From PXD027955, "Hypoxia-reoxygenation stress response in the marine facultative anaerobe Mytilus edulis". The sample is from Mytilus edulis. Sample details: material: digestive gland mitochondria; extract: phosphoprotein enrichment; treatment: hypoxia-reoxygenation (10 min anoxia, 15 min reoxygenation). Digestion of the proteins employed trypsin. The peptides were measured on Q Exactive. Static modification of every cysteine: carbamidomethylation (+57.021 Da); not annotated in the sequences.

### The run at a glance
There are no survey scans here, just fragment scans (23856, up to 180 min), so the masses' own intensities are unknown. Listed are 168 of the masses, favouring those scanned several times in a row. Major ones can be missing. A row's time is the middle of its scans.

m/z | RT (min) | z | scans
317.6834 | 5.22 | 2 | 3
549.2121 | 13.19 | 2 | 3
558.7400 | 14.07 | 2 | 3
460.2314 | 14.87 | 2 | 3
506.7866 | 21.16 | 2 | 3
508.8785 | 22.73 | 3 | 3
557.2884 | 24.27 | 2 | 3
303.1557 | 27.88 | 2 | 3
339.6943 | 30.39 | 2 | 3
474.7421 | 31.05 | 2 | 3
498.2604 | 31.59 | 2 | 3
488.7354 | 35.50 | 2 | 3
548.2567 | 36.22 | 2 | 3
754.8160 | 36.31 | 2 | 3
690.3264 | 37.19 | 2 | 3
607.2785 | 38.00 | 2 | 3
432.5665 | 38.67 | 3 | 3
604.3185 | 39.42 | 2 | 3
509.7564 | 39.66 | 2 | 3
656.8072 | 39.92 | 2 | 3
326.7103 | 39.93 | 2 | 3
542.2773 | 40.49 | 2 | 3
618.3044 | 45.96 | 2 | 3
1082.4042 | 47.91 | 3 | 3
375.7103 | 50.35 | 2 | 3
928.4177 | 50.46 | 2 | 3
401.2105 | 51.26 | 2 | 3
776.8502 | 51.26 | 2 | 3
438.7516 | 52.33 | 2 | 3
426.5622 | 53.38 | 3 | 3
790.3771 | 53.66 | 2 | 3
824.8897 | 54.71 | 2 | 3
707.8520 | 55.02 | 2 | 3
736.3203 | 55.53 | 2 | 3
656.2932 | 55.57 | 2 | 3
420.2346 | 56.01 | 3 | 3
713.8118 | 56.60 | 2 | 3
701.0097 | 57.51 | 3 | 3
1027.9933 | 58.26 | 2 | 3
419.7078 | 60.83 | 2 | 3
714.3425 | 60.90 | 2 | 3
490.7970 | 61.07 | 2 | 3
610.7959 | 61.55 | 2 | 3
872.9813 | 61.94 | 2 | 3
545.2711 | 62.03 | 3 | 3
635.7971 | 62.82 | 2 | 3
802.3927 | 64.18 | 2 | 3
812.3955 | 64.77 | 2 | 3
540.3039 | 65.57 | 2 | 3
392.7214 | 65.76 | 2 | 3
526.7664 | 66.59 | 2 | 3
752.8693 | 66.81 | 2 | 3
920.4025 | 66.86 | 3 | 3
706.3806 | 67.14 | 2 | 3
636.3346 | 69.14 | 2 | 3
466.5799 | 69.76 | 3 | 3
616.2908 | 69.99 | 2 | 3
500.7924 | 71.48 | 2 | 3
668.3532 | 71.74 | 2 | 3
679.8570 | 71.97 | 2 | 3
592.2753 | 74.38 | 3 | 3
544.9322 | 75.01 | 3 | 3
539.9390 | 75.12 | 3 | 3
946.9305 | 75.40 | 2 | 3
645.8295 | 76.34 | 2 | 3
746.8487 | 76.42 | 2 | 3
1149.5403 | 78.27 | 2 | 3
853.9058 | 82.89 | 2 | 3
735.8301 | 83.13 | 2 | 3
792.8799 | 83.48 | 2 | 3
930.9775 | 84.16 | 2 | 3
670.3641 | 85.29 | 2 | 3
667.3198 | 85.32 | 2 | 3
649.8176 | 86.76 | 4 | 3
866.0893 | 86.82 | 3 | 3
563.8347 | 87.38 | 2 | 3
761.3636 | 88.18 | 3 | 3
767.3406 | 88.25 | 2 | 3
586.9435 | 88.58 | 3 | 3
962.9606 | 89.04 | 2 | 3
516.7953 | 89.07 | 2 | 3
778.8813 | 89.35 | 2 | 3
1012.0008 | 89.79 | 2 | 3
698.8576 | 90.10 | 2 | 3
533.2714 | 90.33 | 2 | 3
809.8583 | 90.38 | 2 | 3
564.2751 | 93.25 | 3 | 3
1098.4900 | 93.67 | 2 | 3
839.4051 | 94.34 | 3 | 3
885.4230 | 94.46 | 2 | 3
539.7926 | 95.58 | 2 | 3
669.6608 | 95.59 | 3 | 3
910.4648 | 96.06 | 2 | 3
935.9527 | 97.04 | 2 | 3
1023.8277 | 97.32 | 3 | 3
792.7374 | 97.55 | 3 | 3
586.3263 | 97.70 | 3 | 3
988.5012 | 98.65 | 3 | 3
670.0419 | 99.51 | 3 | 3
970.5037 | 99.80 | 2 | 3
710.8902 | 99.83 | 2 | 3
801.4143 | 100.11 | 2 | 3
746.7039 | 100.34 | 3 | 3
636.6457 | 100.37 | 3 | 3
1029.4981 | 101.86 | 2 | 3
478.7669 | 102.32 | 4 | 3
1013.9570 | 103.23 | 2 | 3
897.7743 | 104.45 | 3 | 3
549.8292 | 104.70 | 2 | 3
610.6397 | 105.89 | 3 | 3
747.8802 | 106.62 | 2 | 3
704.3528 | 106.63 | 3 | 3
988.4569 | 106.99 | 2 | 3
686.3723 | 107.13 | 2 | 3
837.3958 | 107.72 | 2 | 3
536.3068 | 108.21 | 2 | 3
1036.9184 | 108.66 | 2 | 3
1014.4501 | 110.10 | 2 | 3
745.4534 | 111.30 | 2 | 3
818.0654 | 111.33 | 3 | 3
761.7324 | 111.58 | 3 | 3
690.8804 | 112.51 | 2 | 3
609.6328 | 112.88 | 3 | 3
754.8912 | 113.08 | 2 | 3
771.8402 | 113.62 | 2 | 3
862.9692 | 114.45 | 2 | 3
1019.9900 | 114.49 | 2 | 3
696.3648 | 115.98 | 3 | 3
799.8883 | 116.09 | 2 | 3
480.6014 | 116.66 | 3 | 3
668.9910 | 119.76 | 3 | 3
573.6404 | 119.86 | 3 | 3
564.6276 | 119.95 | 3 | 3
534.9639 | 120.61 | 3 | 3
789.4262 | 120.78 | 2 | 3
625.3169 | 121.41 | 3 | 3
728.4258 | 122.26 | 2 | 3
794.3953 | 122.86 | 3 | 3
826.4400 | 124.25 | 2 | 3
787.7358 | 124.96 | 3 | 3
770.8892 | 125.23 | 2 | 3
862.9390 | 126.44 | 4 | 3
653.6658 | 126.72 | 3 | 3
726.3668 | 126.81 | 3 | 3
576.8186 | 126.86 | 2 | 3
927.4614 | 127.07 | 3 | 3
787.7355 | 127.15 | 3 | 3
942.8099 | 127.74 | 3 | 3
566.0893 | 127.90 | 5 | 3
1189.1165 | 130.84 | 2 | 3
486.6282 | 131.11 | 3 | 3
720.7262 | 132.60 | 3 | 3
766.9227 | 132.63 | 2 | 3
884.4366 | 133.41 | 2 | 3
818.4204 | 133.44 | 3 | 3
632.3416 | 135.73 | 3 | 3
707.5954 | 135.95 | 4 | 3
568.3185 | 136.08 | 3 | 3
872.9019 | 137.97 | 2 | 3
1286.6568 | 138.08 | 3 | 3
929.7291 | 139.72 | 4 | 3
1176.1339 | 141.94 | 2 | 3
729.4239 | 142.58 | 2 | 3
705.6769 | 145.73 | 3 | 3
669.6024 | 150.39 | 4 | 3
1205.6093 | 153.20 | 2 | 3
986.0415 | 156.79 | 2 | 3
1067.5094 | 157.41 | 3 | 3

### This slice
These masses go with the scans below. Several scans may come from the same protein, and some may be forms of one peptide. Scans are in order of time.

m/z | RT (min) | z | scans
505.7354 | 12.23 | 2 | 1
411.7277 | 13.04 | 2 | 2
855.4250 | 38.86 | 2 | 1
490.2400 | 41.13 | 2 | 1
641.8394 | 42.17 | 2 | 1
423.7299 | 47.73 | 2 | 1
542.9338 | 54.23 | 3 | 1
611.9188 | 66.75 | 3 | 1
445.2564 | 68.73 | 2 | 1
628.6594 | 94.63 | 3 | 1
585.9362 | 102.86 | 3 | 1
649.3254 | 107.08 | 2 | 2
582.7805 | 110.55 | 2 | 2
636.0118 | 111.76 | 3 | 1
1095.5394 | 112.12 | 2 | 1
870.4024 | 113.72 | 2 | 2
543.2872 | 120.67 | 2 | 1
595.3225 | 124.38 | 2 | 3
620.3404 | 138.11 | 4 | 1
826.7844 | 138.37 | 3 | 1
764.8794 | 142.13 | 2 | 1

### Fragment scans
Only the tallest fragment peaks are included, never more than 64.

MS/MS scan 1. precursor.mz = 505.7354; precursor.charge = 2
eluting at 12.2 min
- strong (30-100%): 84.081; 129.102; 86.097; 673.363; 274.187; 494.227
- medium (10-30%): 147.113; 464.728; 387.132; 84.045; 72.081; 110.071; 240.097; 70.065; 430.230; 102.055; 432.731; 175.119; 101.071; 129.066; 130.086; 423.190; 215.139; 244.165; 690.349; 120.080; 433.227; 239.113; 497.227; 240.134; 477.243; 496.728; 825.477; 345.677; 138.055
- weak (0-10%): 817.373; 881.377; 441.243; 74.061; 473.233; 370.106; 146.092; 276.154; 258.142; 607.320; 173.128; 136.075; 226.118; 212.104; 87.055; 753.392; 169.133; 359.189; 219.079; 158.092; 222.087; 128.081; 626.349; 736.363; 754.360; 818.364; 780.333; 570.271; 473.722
Candidate: QQM(+15.99)IAM(+15.99)EK
Conf.: confident, 99%
From: Neural proliferation differentiation and control protein 1 (MEDL_7891, A0A8S3QCA6)
Matched peaks: 147.113 is y1, 276.154 is y2, 423.190 is y3, 494.227 is y4, 129.102 is y1-H2O, 130.086 is y1-NH3, 258.142 is y2-H2O, 430.230 is y4-CH4SO, 690.349 is y6-CH4SO, 239.113 is b2-H2O, 240.097 is b2-NH3, 387.132 is b3-NH3, 570.271 is b5-H2O, 101.071 is a1, 496.728 is prec-H2O++, 497.227 is prec-NH3++, 84.045 is immonium E-H2O, 84.081 is immonium K-NH3, 86.097 is immonium L/I, 102.055 is immonium E

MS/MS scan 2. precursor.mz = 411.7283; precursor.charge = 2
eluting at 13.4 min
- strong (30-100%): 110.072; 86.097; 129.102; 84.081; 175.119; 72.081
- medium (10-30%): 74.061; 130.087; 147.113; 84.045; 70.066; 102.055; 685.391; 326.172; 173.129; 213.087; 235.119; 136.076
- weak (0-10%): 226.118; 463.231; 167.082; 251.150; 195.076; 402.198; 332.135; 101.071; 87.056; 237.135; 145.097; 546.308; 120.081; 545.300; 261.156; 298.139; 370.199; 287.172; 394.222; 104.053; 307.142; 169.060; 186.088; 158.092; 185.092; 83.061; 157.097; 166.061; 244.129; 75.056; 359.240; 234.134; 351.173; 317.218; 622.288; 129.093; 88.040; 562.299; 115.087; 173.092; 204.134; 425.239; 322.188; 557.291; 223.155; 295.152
Candidate: HPDIVNK
Conf.: confident, 99%
From: BPHL (MEDL_25246, A0A8S3RQD6)
Matched peaks: 147.113 is y1, 261.156 is y2, 685.391 is y6, 235.119 is b2, 463.231 is b4, 562.299 is b5, 129.102 is y1-H2O, 130.087 is y1-NH3, 244.129 is y2-NH3, 332.135 is b3-H2O, 326.172 is internal PDI, 425.239 is internal PDIV, 70.066 is immonium P, 72.081 is immonium V, 84.081 is immonium K-NH3, 86.097 is immonium L/I, 87.056 is immonium N, 88.040 is immonium D, 110.072 is immonium H

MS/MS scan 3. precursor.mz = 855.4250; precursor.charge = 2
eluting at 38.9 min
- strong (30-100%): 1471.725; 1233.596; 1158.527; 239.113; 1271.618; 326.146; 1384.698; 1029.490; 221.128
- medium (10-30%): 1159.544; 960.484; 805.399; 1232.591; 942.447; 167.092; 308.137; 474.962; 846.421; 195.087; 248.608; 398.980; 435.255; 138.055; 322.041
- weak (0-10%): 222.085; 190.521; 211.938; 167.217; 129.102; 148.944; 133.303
Candidate: THSLLESHQQTLCR
Conf.: confident, 99%
From: Large ribosomal subunit protein uL10m (MEDL_53438, A0A8S3U6I3)
Matched peaks: 805.399 is y6, 942.447 is y7, 1029.490 is y8, 1158.527 is y9, 1271.618 is y10, 1384.698 is y11, 1471.725 is y12, 239.113 is b2, 326.146 is b3, 308.137 is b3-H2O, 846.421 is prec-H2O++

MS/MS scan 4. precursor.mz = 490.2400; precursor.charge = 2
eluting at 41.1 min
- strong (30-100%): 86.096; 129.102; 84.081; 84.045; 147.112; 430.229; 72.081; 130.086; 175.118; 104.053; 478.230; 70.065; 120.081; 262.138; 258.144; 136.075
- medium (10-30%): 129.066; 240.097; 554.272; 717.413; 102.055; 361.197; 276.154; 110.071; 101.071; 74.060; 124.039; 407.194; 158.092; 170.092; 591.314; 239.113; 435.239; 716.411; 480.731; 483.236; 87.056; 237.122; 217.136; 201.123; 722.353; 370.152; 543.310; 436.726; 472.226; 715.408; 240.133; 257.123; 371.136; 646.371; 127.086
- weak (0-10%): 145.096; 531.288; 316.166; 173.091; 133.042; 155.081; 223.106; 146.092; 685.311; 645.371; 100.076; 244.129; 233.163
Candidate: QQMIAMEK isolated at M+1
Conf.: confident, 99%
From: Neural proliferation differentiation and control protein 1 (MEDL_7891, A0A8S3QCA6)
Matched peaks: 147.112 is y1, 276.154 is y2, 407.194 is y3, 478.230 is y4, 591.314 is y5, 722.353 is y6, 257.123 is b2, 129.102 is y1-H2O, 130.086 is y1-NH3, 258.144 is y2-H2O, 239.113 is b2-H2O, 240.097 is b2-NH3, 370.152 is b3-H2O, 371.136 is b3-NH3, 483.236 is b4-H2O, 554.272 is b5-H2O, 685.311 is b6-H2O, 101.071 is a1, 480.731 is prec-H2O++, 316.166 is internal MIA, 84.045 is immonium E-H2O, 84.081 is immonium K-NH3, 86.096 is immonium L/I, 102.055 is immonium E, 104.053 is immonium M

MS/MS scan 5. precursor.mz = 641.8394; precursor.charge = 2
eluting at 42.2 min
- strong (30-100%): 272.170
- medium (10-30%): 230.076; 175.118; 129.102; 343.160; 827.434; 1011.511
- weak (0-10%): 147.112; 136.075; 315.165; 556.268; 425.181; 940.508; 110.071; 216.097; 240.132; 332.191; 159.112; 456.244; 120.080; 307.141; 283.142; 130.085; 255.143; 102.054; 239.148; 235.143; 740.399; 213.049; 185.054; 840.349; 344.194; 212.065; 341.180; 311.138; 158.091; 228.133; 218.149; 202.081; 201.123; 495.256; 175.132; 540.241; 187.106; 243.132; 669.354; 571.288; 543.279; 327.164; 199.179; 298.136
Candidate: DNLISQKPDPR
Conf.: confident, 99%
From: Uncharacterized protein (MEDL_55050, A0A8S3UAU5)
Matched peaks: 175.118 is y1, 272.170 is y2, 740.399 is y6, 827.434 is y7, 230.076 is b2, 343.160 is b3, 456.244 is b4, 543.279 is b5, 1011.511 is b9, 158.091 is y1-NH3, 255.143 is y2-NH3, 212.065 is b2-H2O, 213.049 is b2-NH3, 202.081 is a2, 315.165 is a3, 201.123 is internal IS, 216.097 is internal SQ, 228.133 is internal NL, 341.180 is internal KPD, 344.194 is internal SQK

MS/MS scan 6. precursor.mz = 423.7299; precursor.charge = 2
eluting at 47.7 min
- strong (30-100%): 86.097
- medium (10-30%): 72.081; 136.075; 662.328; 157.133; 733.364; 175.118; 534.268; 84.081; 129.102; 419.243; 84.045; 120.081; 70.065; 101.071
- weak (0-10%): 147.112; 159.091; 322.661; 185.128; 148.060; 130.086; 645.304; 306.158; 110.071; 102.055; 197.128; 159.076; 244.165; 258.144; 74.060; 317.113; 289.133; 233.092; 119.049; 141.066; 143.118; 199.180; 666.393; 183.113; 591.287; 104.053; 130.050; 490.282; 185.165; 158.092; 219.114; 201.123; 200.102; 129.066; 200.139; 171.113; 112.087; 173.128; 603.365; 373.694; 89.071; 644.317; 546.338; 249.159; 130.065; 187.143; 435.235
Candidate: LAQDLMR
Conf.: confident, 99%
From: Uncharacterized protein (MEDL_57897, A0A8S3UKT8)
Matched peaks: 175.118 is y1, 306.158 is y2, 419.243 is y3, 534.268 is y4, 662.328 is y5, 733.364 is y6, 185.128 is b2, 158.092 is y1-NH3, 289.133 is y2-NH3, 644.317 is y5-H2O, 645.304 is y5-NH3, 322.661 is y5-H2O++, 157.133 is a2, 200.102 is internal AQ, 84.045 is immonium Q-NH3, 86.097 is immonium L/I, 101.071 is immonium Q, 104.053 is immonium M, 112.087 is immonium R-NH3

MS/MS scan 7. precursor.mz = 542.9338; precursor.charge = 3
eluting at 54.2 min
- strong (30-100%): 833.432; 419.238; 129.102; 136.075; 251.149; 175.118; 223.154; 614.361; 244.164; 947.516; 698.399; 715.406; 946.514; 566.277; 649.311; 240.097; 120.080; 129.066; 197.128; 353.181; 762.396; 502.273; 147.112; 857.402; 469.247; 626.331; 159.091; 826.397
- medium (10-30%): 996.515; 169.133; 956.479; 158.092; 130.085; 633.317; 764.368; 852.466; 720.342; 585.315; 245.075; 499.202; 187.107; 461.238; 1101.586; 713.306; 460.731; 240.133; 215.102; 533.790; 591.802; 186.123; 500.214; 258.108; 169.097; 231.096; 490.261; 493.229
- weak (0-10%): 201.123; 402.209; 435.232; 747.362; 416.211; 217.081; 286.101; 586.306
Candidate: VDETWGSHTAPVATR
Conf.: confident, 99%
From: ADPGK (MEDL_23858, A0A8S3RU46)
Matched peaks: 175.118 is y1, 614.361 is y6, 715.406 is y7, 852.466 is y8, 996.515 is y10, 591.802 is y11++, 215.102 is b2, 158.092 is y1-NH3, 633.317 is y12-H2O++, 187.107 is a2, 159.091 is immonium W

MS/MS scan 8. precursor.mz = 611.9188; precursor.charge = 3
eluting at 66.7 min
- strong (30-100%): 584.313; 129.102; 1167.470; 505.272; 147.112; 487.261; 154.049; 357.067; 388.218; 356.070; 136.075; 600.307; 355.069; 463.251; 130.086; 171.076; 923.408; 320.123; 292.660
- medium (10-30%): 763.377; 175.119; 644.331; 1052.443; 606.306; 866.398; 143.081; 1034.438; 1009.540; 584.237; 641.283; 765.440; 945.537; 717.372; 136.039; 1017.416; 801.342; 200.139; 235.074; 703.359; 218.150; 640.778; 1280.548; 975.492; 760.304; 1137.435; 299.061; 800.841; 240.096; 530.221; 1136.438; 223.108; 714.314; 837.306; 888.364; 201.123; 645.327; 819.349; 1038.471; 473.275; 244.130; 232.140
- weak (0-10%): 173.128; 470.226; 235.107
Candidate: SM(+15.99)GDFLDECYHGTSAK
Conf.: confident, 99%
From: Uncharacterized protein (MEDL_56163, A0A8S3UCR0)
Matched peaks: 147.112 is y1, 218.150 is y2, 463.251 is y5, 600.307 is y6, 763.377 is y7, 923.408 is y8, 1052.443 is y9, 1167.470 is y10, 584.237 is y10++, 1280.548 is y11, 640.778 is y11++, 714.314 is y12++, 235.074 is b2, 129.102 is y1-H2O, 130.086 is y1-NH3, 200.139 is y2-H2O, 201.123 is y2-NH3, 388.218 is y4-H2O, 1034.438 is y9-H2O, 171.076 is b2-CH4SO, 320.123 is internal GDF, 136.075 is immonium Y, 641.283 is y11++ isotope

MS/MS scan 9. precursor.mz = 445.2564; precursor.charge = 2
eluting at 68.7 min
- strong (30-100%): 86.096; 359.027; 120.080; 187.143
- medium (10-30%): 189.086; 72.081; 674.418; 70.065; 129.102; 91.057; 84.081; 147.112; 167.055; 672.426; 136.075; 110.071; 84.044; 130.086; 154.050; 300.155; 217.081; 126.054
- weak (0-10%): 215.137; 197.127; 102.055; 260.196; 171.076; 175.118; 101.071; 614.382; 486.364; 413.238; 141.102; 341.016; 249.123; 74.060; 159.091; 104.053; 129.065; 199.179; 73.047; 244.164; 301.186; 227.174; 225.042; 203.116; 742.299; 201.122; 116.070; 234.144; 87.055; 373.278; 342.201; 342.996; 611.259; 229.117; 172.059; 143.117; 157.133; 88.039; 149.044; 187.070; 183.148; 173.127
Candidate: SEADILLK isolated at M+1
Conf.: leaning, 80%
From: Proliferation-associated protein 2G4,Proliferation-associated protein A,Curved DNA-binding protein,ERBB-3 BINDING PROTEIN 1 (MEDL_14634, A0A8S3QZ18), if the peptide is right
Matched peaks: 147.112 is y1, 260.196 is y2, 373.278 is y3, 486.364 is y4, 672.426 is y6, 217.081 is b2, 129.102 is y1-H2O, 130.086 is y1-NH3, 189.086 is a2, 300.155 is internal ADI, 342.201 is internal DIL, 413.238 is internal ADIL, 84.044 is immonium E-H2O, 84.081 is immonium K-NH3, 86.096 is immonium L/I, 88.039 is immonium D, 102.055 is immonium E

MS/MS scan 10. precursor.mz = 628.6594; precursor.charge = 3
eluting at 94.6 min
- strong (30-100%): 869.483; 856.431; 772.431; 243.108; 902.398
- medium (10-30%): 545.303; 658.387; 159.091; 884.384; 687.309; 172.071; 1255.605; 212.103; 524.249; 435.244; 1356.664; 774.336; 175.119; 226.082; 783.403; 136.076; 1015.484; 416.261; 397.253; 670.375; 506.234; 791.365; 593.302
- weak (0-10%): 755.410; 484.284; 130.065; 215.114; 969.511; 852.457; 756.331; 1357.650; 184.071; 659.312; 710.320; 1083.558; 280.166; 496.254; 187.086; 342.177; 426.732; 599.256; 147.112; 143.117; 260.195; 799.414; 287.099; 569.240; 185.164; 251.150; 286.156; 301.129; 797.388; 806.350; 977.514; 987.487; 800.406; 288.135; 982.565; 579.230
Candidate: DGLTHYSQLPNIEQLR
Conf.: confident, 99%
From: Large ribosomal subunit protein uL10m (MEDL_53438, A0A8S3U6I3)
Matched peaks: 175.119 is y1, 416.261 is y3, 545.303 is y4, 658.387 is y5, 772.431 is y6, 869.483 is y7, 435.244 is y7++, 982.565 is y8, 524.249 is b5, 687.309 is b6, 774.336 is b7, 902.398 is b8, 1015.484 is b9, 755.410 is y6-NH3, 852.457 is y7-NH3, 426.732 is y7-NH3++, 506.234 is b5-H2O, 756.331 is b7-H2O, 884.384 is b8-H2O, 496.254 is a5, 659.312 is a6, 987.487 is a9, 212.103 is internal PN, 301.129 is internal HY, 136.076 is immonium Y
Probably co-isolated: NGAVWTGDNIGEWSHLK, charge 3, m/z 628.64; its peaks: 147.112 is y1, 172.071 is b2, 243.108 is b3, 260.195 is y2, 342.177 is b4, 397.253 is y3, 484.284 is y4, 799.414 is y6, 856.431 is y7, 969.511 is y8, 1083.558 is y9, 1255.605 is y11

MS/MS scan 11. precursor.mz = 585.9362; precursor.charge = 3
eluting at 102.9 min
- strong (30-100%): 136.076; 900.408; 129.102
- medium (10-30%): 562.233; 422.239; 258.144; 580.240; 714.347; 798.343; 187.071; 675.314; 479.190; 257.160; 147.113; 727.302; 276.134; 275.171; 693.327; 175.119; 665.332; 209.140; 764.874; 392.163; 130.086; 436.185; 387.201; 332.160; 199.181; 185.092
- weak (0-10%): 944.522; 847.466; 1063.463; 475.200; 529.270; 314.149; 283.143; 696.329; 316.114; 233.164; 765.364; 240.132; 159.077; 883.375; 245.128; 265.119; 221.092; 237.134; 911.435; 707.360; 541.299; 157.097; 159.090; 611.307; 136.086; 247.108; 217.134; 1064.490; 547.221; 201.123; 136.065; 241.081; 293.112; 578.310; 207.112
Candidate: SPFM(+15.99)TLYGEEYFQK
Conf.: confident, 99%
From: BPHL (MEDL_25246, A0A8S3RQD6)
Matched peaks: 147.113 is y1, 275.171 is y2, 422.239 is y3, 714.347 is y5, 900.408 is y7, 1063.463 is y8, 185.092 is b2, 332.160 is b3, 479.190 is b4, 580.240 is b5, 693.327 is b6, 129.102 is y1-H2O, 130.086 is y1-NH3, 257.160 is y2-H2O, 258.144 is y2-NH3, 696.329 is y5-H2O, 883.375 is y7-NH3, 314.149 is b3-H2O, 562.233 is b5-H2O, 675.314 is b6-H2O, 157.097 is a2, 665.332 is a6, 159.077 is internal GE-CO, 187.071 is internal GE, 217.134 is internal PF-CO, 221.092 is internal YG, 245.128 is internal PF, 265.119 is internal EY-CO, 276.134 is internal FQ, 293.112 is internal EY, 316.114 is internal GEE, 392.163 is internal PFM(+15.99), 136.076 is immonium Y

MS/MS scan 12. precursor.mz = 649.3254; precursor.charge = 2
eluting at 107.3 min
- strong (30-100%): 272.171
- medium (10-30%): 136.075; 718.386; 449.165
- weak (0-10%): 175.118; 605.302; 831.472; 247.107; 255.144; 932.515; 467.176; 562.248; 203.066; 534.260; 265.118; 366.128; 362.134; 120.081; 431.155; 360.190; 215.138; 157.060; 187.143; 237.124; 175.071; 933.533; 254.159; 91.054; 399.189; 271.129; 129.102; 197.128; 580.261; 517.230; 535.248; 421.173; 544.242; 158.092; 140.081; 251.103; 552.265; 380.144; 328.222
Candidate: SDYTLIAFDPR
Conf.: confident, 99%
From: BPHL (MEDL_25246, A0A8S3RQD6)
Matched peaks: 175.118 is y1, 272.171 is y2, 534.260 is y4, 605.302 is y5, 718.386 is y6, 831.472 is y7, 932.515 is y8, 203.066 is b2, 366.128 is b3, 467.176 is b4, 580.261 is b5, 158.092 is y1-NH3, 254.159 is y2-H2O, 255.144 is y2-NH3, 449.165 is b4-H2O, 562.248 is b5-H2O, 175.071 is a2, 552.265 is a5, 187.143 is internal TL-CO, 197.128 is internal TL-H2O, 215.138 is internal TL, 237.124 is internal YT-CO, 247.107 is internal YT-H2O, 265.118 is internal YT, 328.222 is internal TLI, 362.134 is internal DYT-H2O, 380.144 is internal DYT, 120.081 is immonium F, 136.075 is immonium Y

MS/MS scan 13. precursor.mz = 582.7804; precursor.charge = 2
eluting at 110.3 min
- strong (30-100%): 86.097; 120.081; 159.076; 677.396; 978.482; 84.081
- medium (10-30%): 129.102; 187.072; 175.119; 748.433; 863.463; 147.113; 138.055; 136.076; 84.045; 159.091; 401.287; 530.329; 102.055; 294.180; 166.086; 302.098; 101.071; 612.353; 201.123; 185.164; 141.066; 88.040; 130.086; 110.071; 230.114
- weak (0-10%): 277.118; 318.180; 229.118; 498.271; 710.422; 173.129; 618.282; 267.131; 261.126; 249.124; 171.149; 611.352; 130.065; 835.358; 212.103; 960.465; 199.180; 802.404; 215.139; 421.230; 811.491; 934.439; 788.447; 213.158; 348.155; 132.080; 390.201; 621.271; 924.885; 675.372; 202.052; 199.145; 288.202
Candidate: DADDAFELIR
Conf.: confident, 99%
From: BPHL (MEDL_25246, A0A8S3RQD6)
Matched peaks: 175.119 is y1, 288.202 is y2, 401.287 is y3, 530.329 is y4, 677.396 is y5, 748.433 is y6, 863.463 is y7, 978.482 is y8, 187.072 is b2, 302.098 is b3, 960.465 is y8-H2O, 88.040 is a1, 159.076 is a2, 249.124 is internal FE-CO, 277.118 is internal FE, 348.155 is internal AFE, 390.201 is internal FEL, 84.045 is immonium E-H2O, 86.097 is immonium L/I, 102.055 is immonium E, 120.081 is immonium F

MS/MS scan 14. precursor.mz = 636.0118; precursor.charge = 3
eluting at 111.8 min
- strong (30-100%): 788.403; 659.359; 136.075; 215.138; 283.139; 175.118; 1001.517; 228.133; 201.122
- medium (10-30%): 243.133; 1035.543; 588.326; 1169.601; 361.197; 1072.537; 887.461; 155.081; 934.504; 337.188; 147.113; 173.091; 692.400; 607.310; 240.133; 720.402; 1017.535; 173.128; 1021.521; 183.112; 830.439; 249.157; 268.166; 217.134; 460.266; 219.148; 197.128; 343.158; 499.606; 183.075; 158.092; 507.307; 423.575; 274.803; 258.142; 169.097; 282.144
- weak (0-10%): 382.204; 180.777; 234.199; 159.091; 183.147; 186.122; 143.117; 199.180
Candidate: IEINGPLPANVEAQVWR
Conf.: confident, 99%
From: ADAMTS13 (MEDL_63004, A0A8S3V114)
Matched peaks: 175.118 is y1, 361.197 is y2, 460.266 is y3, 588.326 is y4, 659.359 is y5, 788.403 is y6, 887.461 is y7, 1001.517 is y8, 1169.601 is y10, 243.133 is b2, 158.092 is y1-NH3, 607.310 is b6-NH3, 215.138 is a2, 155.081 is internal GP, 169.097 is internal PA, 228.133 is internal IN, 268.166 is internal GPL, 283.139 is internal PAN, 343.158 is internal NVE, 382.204 is internal INGP, 159.091 is immonium W

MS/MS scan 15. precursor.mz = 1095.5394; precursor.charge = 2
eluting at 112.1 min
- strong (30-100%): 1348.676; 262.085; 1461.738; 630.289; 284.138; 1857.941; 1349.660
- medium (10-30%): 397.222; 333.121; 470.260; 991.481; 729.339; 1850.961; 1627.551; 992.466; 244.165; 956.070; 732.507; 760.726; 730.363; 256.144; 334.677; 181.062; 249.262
Candidate: NM(+15.99)APWIIGSNVYVVCPEPK
Conf.: confident, 99%
From: Large ribosomal subunit protein uL10m (MEDL_53438, A0A8S3U6I3)
Matched peaks: 244.165 is y2, 470.260 is y4, 630.289 is y5, 991.481 is y8, 1348.676 is y12, 1857.941 is y16, 262.085 is b2, 333.121 is b3, 729.339 is b6, 1461.738 is b13, 256.144 is internal PW-CO, 284.138 is internal PW, 397.222 is internal PWI

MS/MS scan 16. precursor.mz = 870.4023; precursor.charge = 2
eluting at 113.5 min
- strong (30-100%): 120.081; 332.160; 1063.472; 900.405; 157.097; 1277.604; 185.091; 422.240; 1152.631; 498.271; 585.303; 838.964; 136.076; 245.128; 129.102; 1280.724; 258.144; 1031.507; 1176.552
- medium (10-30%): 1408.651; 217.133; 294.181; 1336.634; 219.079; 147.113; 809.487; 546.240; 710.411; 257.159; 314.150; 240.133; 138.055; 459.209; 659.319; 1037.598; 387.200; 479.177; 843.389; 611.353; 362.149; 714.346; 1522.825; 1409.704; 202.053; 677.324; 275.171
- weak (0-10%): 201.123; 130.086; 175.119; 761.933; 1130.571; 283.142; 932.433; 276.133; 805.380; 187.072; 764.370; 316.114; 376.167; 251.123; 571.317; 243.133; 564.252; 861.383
Against scan 11, the neutral mass is about 16.00 Da lighter. Recurring here: that scan's b2, b3, y1, y2, y3, y5, y7 and y8. Shifted by that mass: scan 11's b5 to 564.252.
Candidate: SPFMTLYGEEYFQK
Conf.: confident, 99%
From: BPHL (MEDL_25246, A0A8S3RQD6)
Matched peaks: 147.113 is y1, 275.171 is y2, 422.240 is y3, 585.303 is y4, 714.346 is y5, 843.389 is y6, 900.405 is y7, 1063.472 is y8, 1176.552 is y9, 1277.604 is y10, 1408.651 is y11, 185.091 is b2, 332.160 is b3, 564.252 is b5, 129.102 is y1-H2O, 130.086 is y1-NH3, 257.159 is y2-H2O, 258.144 is y2-NH3, 314.150 is b3-H2O, 546.240 is b5-H2O, 659.319 is b6-H2O, 157.097 is a2, 187.072 is internal GE, 217.133 is internal PF-CO, 245.128 is internal PF, 276.133 is internal FQ, 316.114 is internal GEE, 376.167 is internal PFM, 479.177 is internal YGEE, 120.081 is immonium F, 136.076 is immonium Y
Probably co-isolated: AM(+15.99)IEKDEVVVIGFFK, charge 2, m/z 870.97; its peaks: 219.079 is b2, 294.181 is y2, 498.271 is y4, 611.353 is y5, 809.487 is y7, 932.433 is b8, 1031.507 is b9, 1037.598 is y9, 1130.571 is b10, 1152.631 is y10, 1280.724 is y11

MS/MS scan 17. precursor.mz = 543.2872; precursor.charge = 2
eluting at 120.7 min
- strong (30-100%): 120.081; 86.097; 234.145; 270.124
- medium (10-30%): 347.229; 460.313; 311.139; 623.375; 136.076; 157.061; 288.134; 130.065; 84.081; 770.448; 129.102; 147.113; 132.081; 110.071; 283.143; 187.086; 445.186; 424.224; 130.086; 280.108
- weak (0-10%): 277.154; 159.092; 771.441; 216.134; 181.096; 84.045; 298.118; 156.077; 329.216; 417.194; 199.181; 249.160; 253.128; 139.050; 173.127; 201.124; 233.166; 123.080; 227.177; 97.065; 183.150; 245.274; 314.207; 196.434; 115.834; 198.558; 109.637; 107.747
Candidate: EWFYLLSK
Conf.: confident, 99%
From: E3 ubiquitin-protein ligase (MEDL_45704, A0A8S3TH29)
Matched peaks: 147.113 is y1, 234.145 is y2, 347.229 is y3, 460.313 is y4, 623.375 is y5, 770.448 is y6, 129.102 is y1-H2O, 130.086 is y1-NH3, 216.134 is y2-H2O, 329.216 is y3-H2O, 298.118 is b2-H2O, 445.186 is b3-H2O, 288.134 is a2, 173.127 is internal LS-CO, 199.181 is internal LL-CO, 201.124 is internal LS, 227.177 is internal LL, 249.160 is internal YL-CO, 277.154 is internal YL, 283.143 is internal FY-CO, 311.139 is internal FY, 314.207 is internal LLS, 424.224 is internal FYL, 84.045 is immonium E-H2O, 84.081 is immonium K-NH3, 86.097 is immonium L/I, 120.081 is immonium F, 136.076 is immonium Y, 159.092 is immonium W

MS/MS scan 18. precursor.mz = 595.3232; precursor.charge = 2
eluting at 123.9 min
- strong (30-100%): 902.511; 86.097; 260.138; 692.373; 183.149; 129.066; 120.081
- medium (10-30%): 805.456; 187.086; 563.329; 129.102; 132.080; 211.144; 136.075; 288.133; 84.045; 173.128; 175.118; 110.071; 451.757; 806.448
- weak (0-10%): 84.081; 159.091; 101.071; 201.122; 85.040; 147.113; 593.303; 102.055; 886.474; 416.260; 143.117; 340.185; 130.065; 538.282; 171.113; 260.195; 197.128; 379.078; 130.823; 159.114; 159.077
Candidate: TWPLEFLQR
Conf.: confident, 99%
From: BPHL (MEDL_25246, A0A8S3RQD6)
Matched peaks: 175.118 is y1, 416.260 is y3, 563.329 is y4, 692.373 is y5, 805.456 is y6, 902.511 is y7, 451.757 is y7++, 288.133 is b2, 260.138 is a2, 183.149 is internal PL-CO, 211.144 is internal PL, 340.185 is internal PLE, 84.045 is immonium E-H2O, 86.097 is immonium L/I, 101.071 is immonium Q, 102.055 is immonium E, 120.081 is immonium F, 159.091 is immonium W

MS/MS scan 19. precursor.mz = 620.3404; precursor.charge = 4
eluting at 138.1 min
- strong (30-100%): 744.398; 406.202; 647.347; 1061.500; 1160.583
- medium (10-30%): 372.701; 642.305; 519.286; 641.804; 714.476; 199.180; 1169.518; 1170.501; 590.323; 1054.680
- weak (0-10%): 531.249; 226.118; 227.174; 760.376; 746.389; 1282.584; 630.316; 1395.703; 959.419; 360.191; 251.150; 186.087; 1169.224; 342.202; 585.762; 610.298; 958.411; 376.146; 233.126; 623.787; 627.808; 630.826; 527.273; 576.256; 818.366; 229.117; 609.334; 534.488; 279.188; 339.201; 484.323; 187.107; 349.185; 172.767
Candidate: LHFETTGDGPNIILLLPGALGSSR
Conf.: fairly confident, 90%
From: BPHL (MEDL_25246, A0A8S3RQD6)
Matched peaks: 349.185 is y3, 406.202 is y4, 519.286 is y5, 590.323 is y6, 647.347 is y7, 744.398 is y8, 372.701 is y8++, 251.150 is b2, 958.411 is b9, 1169.518 is b11, 1282.584 is b12, 641.804 is b12++, 1395.703 is b13, 630.316 is y7-NH3, 610.298 is b5-H2O, 576.256 is b11-H2O++, 746.389 is b14-NH3++, 199.180 is internal II-CO, 226.118 is internal PGA, 227.174 is internal II, 339.201 is internal LPGA, 642.305 is b12++ isotope

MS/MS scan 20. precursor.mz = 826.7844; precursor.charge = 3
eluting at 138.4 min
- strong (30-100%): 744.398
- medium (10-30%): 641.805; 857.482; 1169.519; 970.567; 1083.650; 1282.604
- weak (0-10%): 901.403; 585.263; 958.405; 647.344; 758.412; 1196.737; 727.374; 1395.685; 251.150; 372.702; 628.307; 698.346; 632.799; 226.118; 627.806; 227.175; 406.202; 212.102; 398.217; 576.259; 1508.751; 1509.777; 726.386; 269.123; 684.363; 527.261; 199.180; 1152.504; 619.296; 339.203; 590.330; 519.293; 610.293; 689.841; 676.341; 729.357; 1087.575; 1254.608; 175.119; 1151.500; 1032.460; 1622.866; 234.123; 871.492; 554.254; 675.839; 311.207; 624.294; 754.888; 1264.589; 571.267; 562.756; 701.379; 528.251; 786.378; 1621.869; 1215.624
The same neutral mass as scan 19, at another charge and at about the same time. Shared peaks include scan 19's b12++, b13, y4, y5, y6, y7, y8 and y8++.
Candidate: LHFETTGDGPNIILLLPGALGSSR
Conf.: confident, 99%
From: BPHL (MEDL_25246, A0A8S3RQD6)
Matched peaks: 175.119 is y1, 406.202 is y4, 519.293 is y5, 590.330 is y6, 647.344 is y7, 744.398 is y8, 372.702 is y8++, 857.482 is y9, 970.567 is y10, 1083.650 is y11, 1196.737 is y12, 251.150 is b2, 398.217 is b3, 527.261 is b4, 628.307 is b5, 729.357 is b6, 786.378 is b7, 901.403 is b8, 1169.519 is b11, 585.263 is b11++, 1282.604 is b12, 641.805 is b12++, 1395.685 is b13, 698.346 is b13++, 754.888 is b14++, 1621.869 is b15, 726.386 is y8-H2O, 727.374 is y8-NH3, 610.293 is b5-H2O, 1151.500 is b11-H2O, 1152.504 is b11-NH3, 576.259 is b11-H2O++, 1264.589 is b12-H2O, 632.799 is b12-H2O++, 689.841 is b13-NH3++, 1254.608 is a12, 199.180 is internal II-CO, 212.102 is internal PN, 226.118 is internal PGA, 227.175 is internal II, 269.123 is internal GPN, 339.203 is internal LPGA, 1622.866 is b15 isotope

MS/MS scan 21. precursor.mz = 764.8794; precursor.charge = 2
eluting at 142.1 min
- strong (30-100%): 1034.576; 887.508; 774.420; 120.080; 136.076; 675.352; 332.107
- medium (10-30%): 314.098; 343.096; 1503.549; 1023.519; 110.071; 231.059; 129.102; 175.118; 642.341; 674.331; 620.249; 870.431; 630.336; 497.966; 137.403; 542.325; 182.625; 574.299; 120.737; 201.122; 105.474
Candidate: DDTYFLVTWVNR
Conf.: fairly confident, 90%
From: Uncharacterized protein (MEDL_56163, A0A8S3UCR0)
Matched peaks: 175.118 is y1, 574.299 is y4, 675.352 is y5, 774.420 is y6, 887.508 is y7, 1034.576 is y8, 231.059 is b2, 332.107 is b3, 314.098 is b3-H2O, 201.122 is internal VT, 120.080 is immonium F, 136.076 is immonium Y

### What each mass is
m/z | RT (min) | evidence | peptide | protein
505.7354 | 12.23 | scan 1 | QQM(+15.99)IAM(+15.99)EK | Neural proliferation differentiation and control protein 1 (A0A8S3QCA6)
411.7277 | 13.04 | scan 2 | HPDIVNK | BPHL (A0A8S3RQD6)
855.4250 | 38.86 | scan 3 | THSLLESHQQTLCR | Large ribosomal subunit protein uL10m (A0A8S3U6I3)
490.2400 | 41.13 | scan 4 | QQMIAMEK isolated at M+1 | Neural proliferation differentiation and control protein 1 (A0A8S3QCA6)
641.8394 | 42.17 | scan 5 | DNLISQKPDPR | Uncharacterized protein (A0A8S3UAU5)
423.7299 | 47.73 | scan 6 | LAQDLMR | Uncharacterized protein (A0A8S3UKT8)
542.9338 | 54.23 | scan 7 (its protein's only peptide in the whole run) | VDETWGSHTAPVATR | ADPGK (A0A8S3RU46) (rests on one peptide)
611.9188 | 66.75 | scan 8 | SM(+15.99)GDFLDECYHGTSAK | Uncharacterized protein (A0A8S3UCR0)
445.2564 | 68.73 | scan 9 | SEADILLK isolated at M+1 (uncertain) | Proliferation-associated protein 2G4,Proliferation-associated protein A,Curved DNA-binding protein,ERBB-3 BINDING PROTEIN 1 (A0A8S3QZ18), if the peptide is right
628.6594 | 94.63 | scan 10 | DGLTHYSQLPNIEQLR | Large ribosomal subunit protein uL10m (A0A8S3U6I3)
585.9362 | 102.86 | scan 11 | SPFM(+15.99)TLYGEEYFQK | BPHL (A0A8S3RQD6)
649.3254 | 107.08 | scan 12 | SDYTLIAFDPR | BPHL (A0A8S3RQD6)
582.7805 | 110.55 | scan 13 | DADDAFELIR | BPHL (A0A8S3RQD6)
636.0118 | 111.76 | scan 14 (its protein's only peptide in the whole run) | IEINGPLPANVEAQVWR | ADAMTS13 (A0A8S3V114) (rests on one peptide)
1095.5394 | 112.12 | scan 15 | NM(+15.99)APWIIGSNVYVVCPEPK | Large ribosomal subunit protein uL10m (A0A8S3U6I3)
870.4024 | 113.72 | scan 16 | SPFMTLYGEEYFQK | BPHL (A0A8S3RQD6)
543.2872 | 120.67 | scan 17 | EWFYLLSK | E3 ubiquitin-protein ligase (A0A8S3TH29)
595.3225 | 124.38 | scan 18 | TWPLEFLQR | BPHL (A0A8S3RQD6)
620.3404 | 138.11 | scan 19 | LHFETTGDGPNIILLLPGALGSSR | BPHL (A0A8S3RQD6)
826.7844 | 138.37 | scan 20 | LHFETTGDGPNIILLLPGALGSSR | BPHL (A0A8S3RQD6)
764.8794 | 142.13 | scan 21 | DDTYFLVTWVNR | Uncharacterized protein (A0A8S3UCR0)

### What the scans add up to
- Scans 2, 11, 12, 13, 16, 18, 19 and 20: 6 peptides of BPHL (MEDL_25246, A0A8S3RQD6). These scans cover residues 77-100, 113-123, 134-152, 178-184 and 217-230 of its 319 residues.
- Scans 3, 10 and 15: 3 peptides of Large ribosomal subunit protein uL10m (MEDL_53438, A0A8S3U6I3). These scans cover residues 143-161, 190-205 and 220-233 of its 249 residues.
- Scans 8 and 21: 2 peptides of Uncharacterized protein (MEDL_56163, A0A8S3UCR0). These scans cover residues 288-299 and 747-762 of its 782 residues.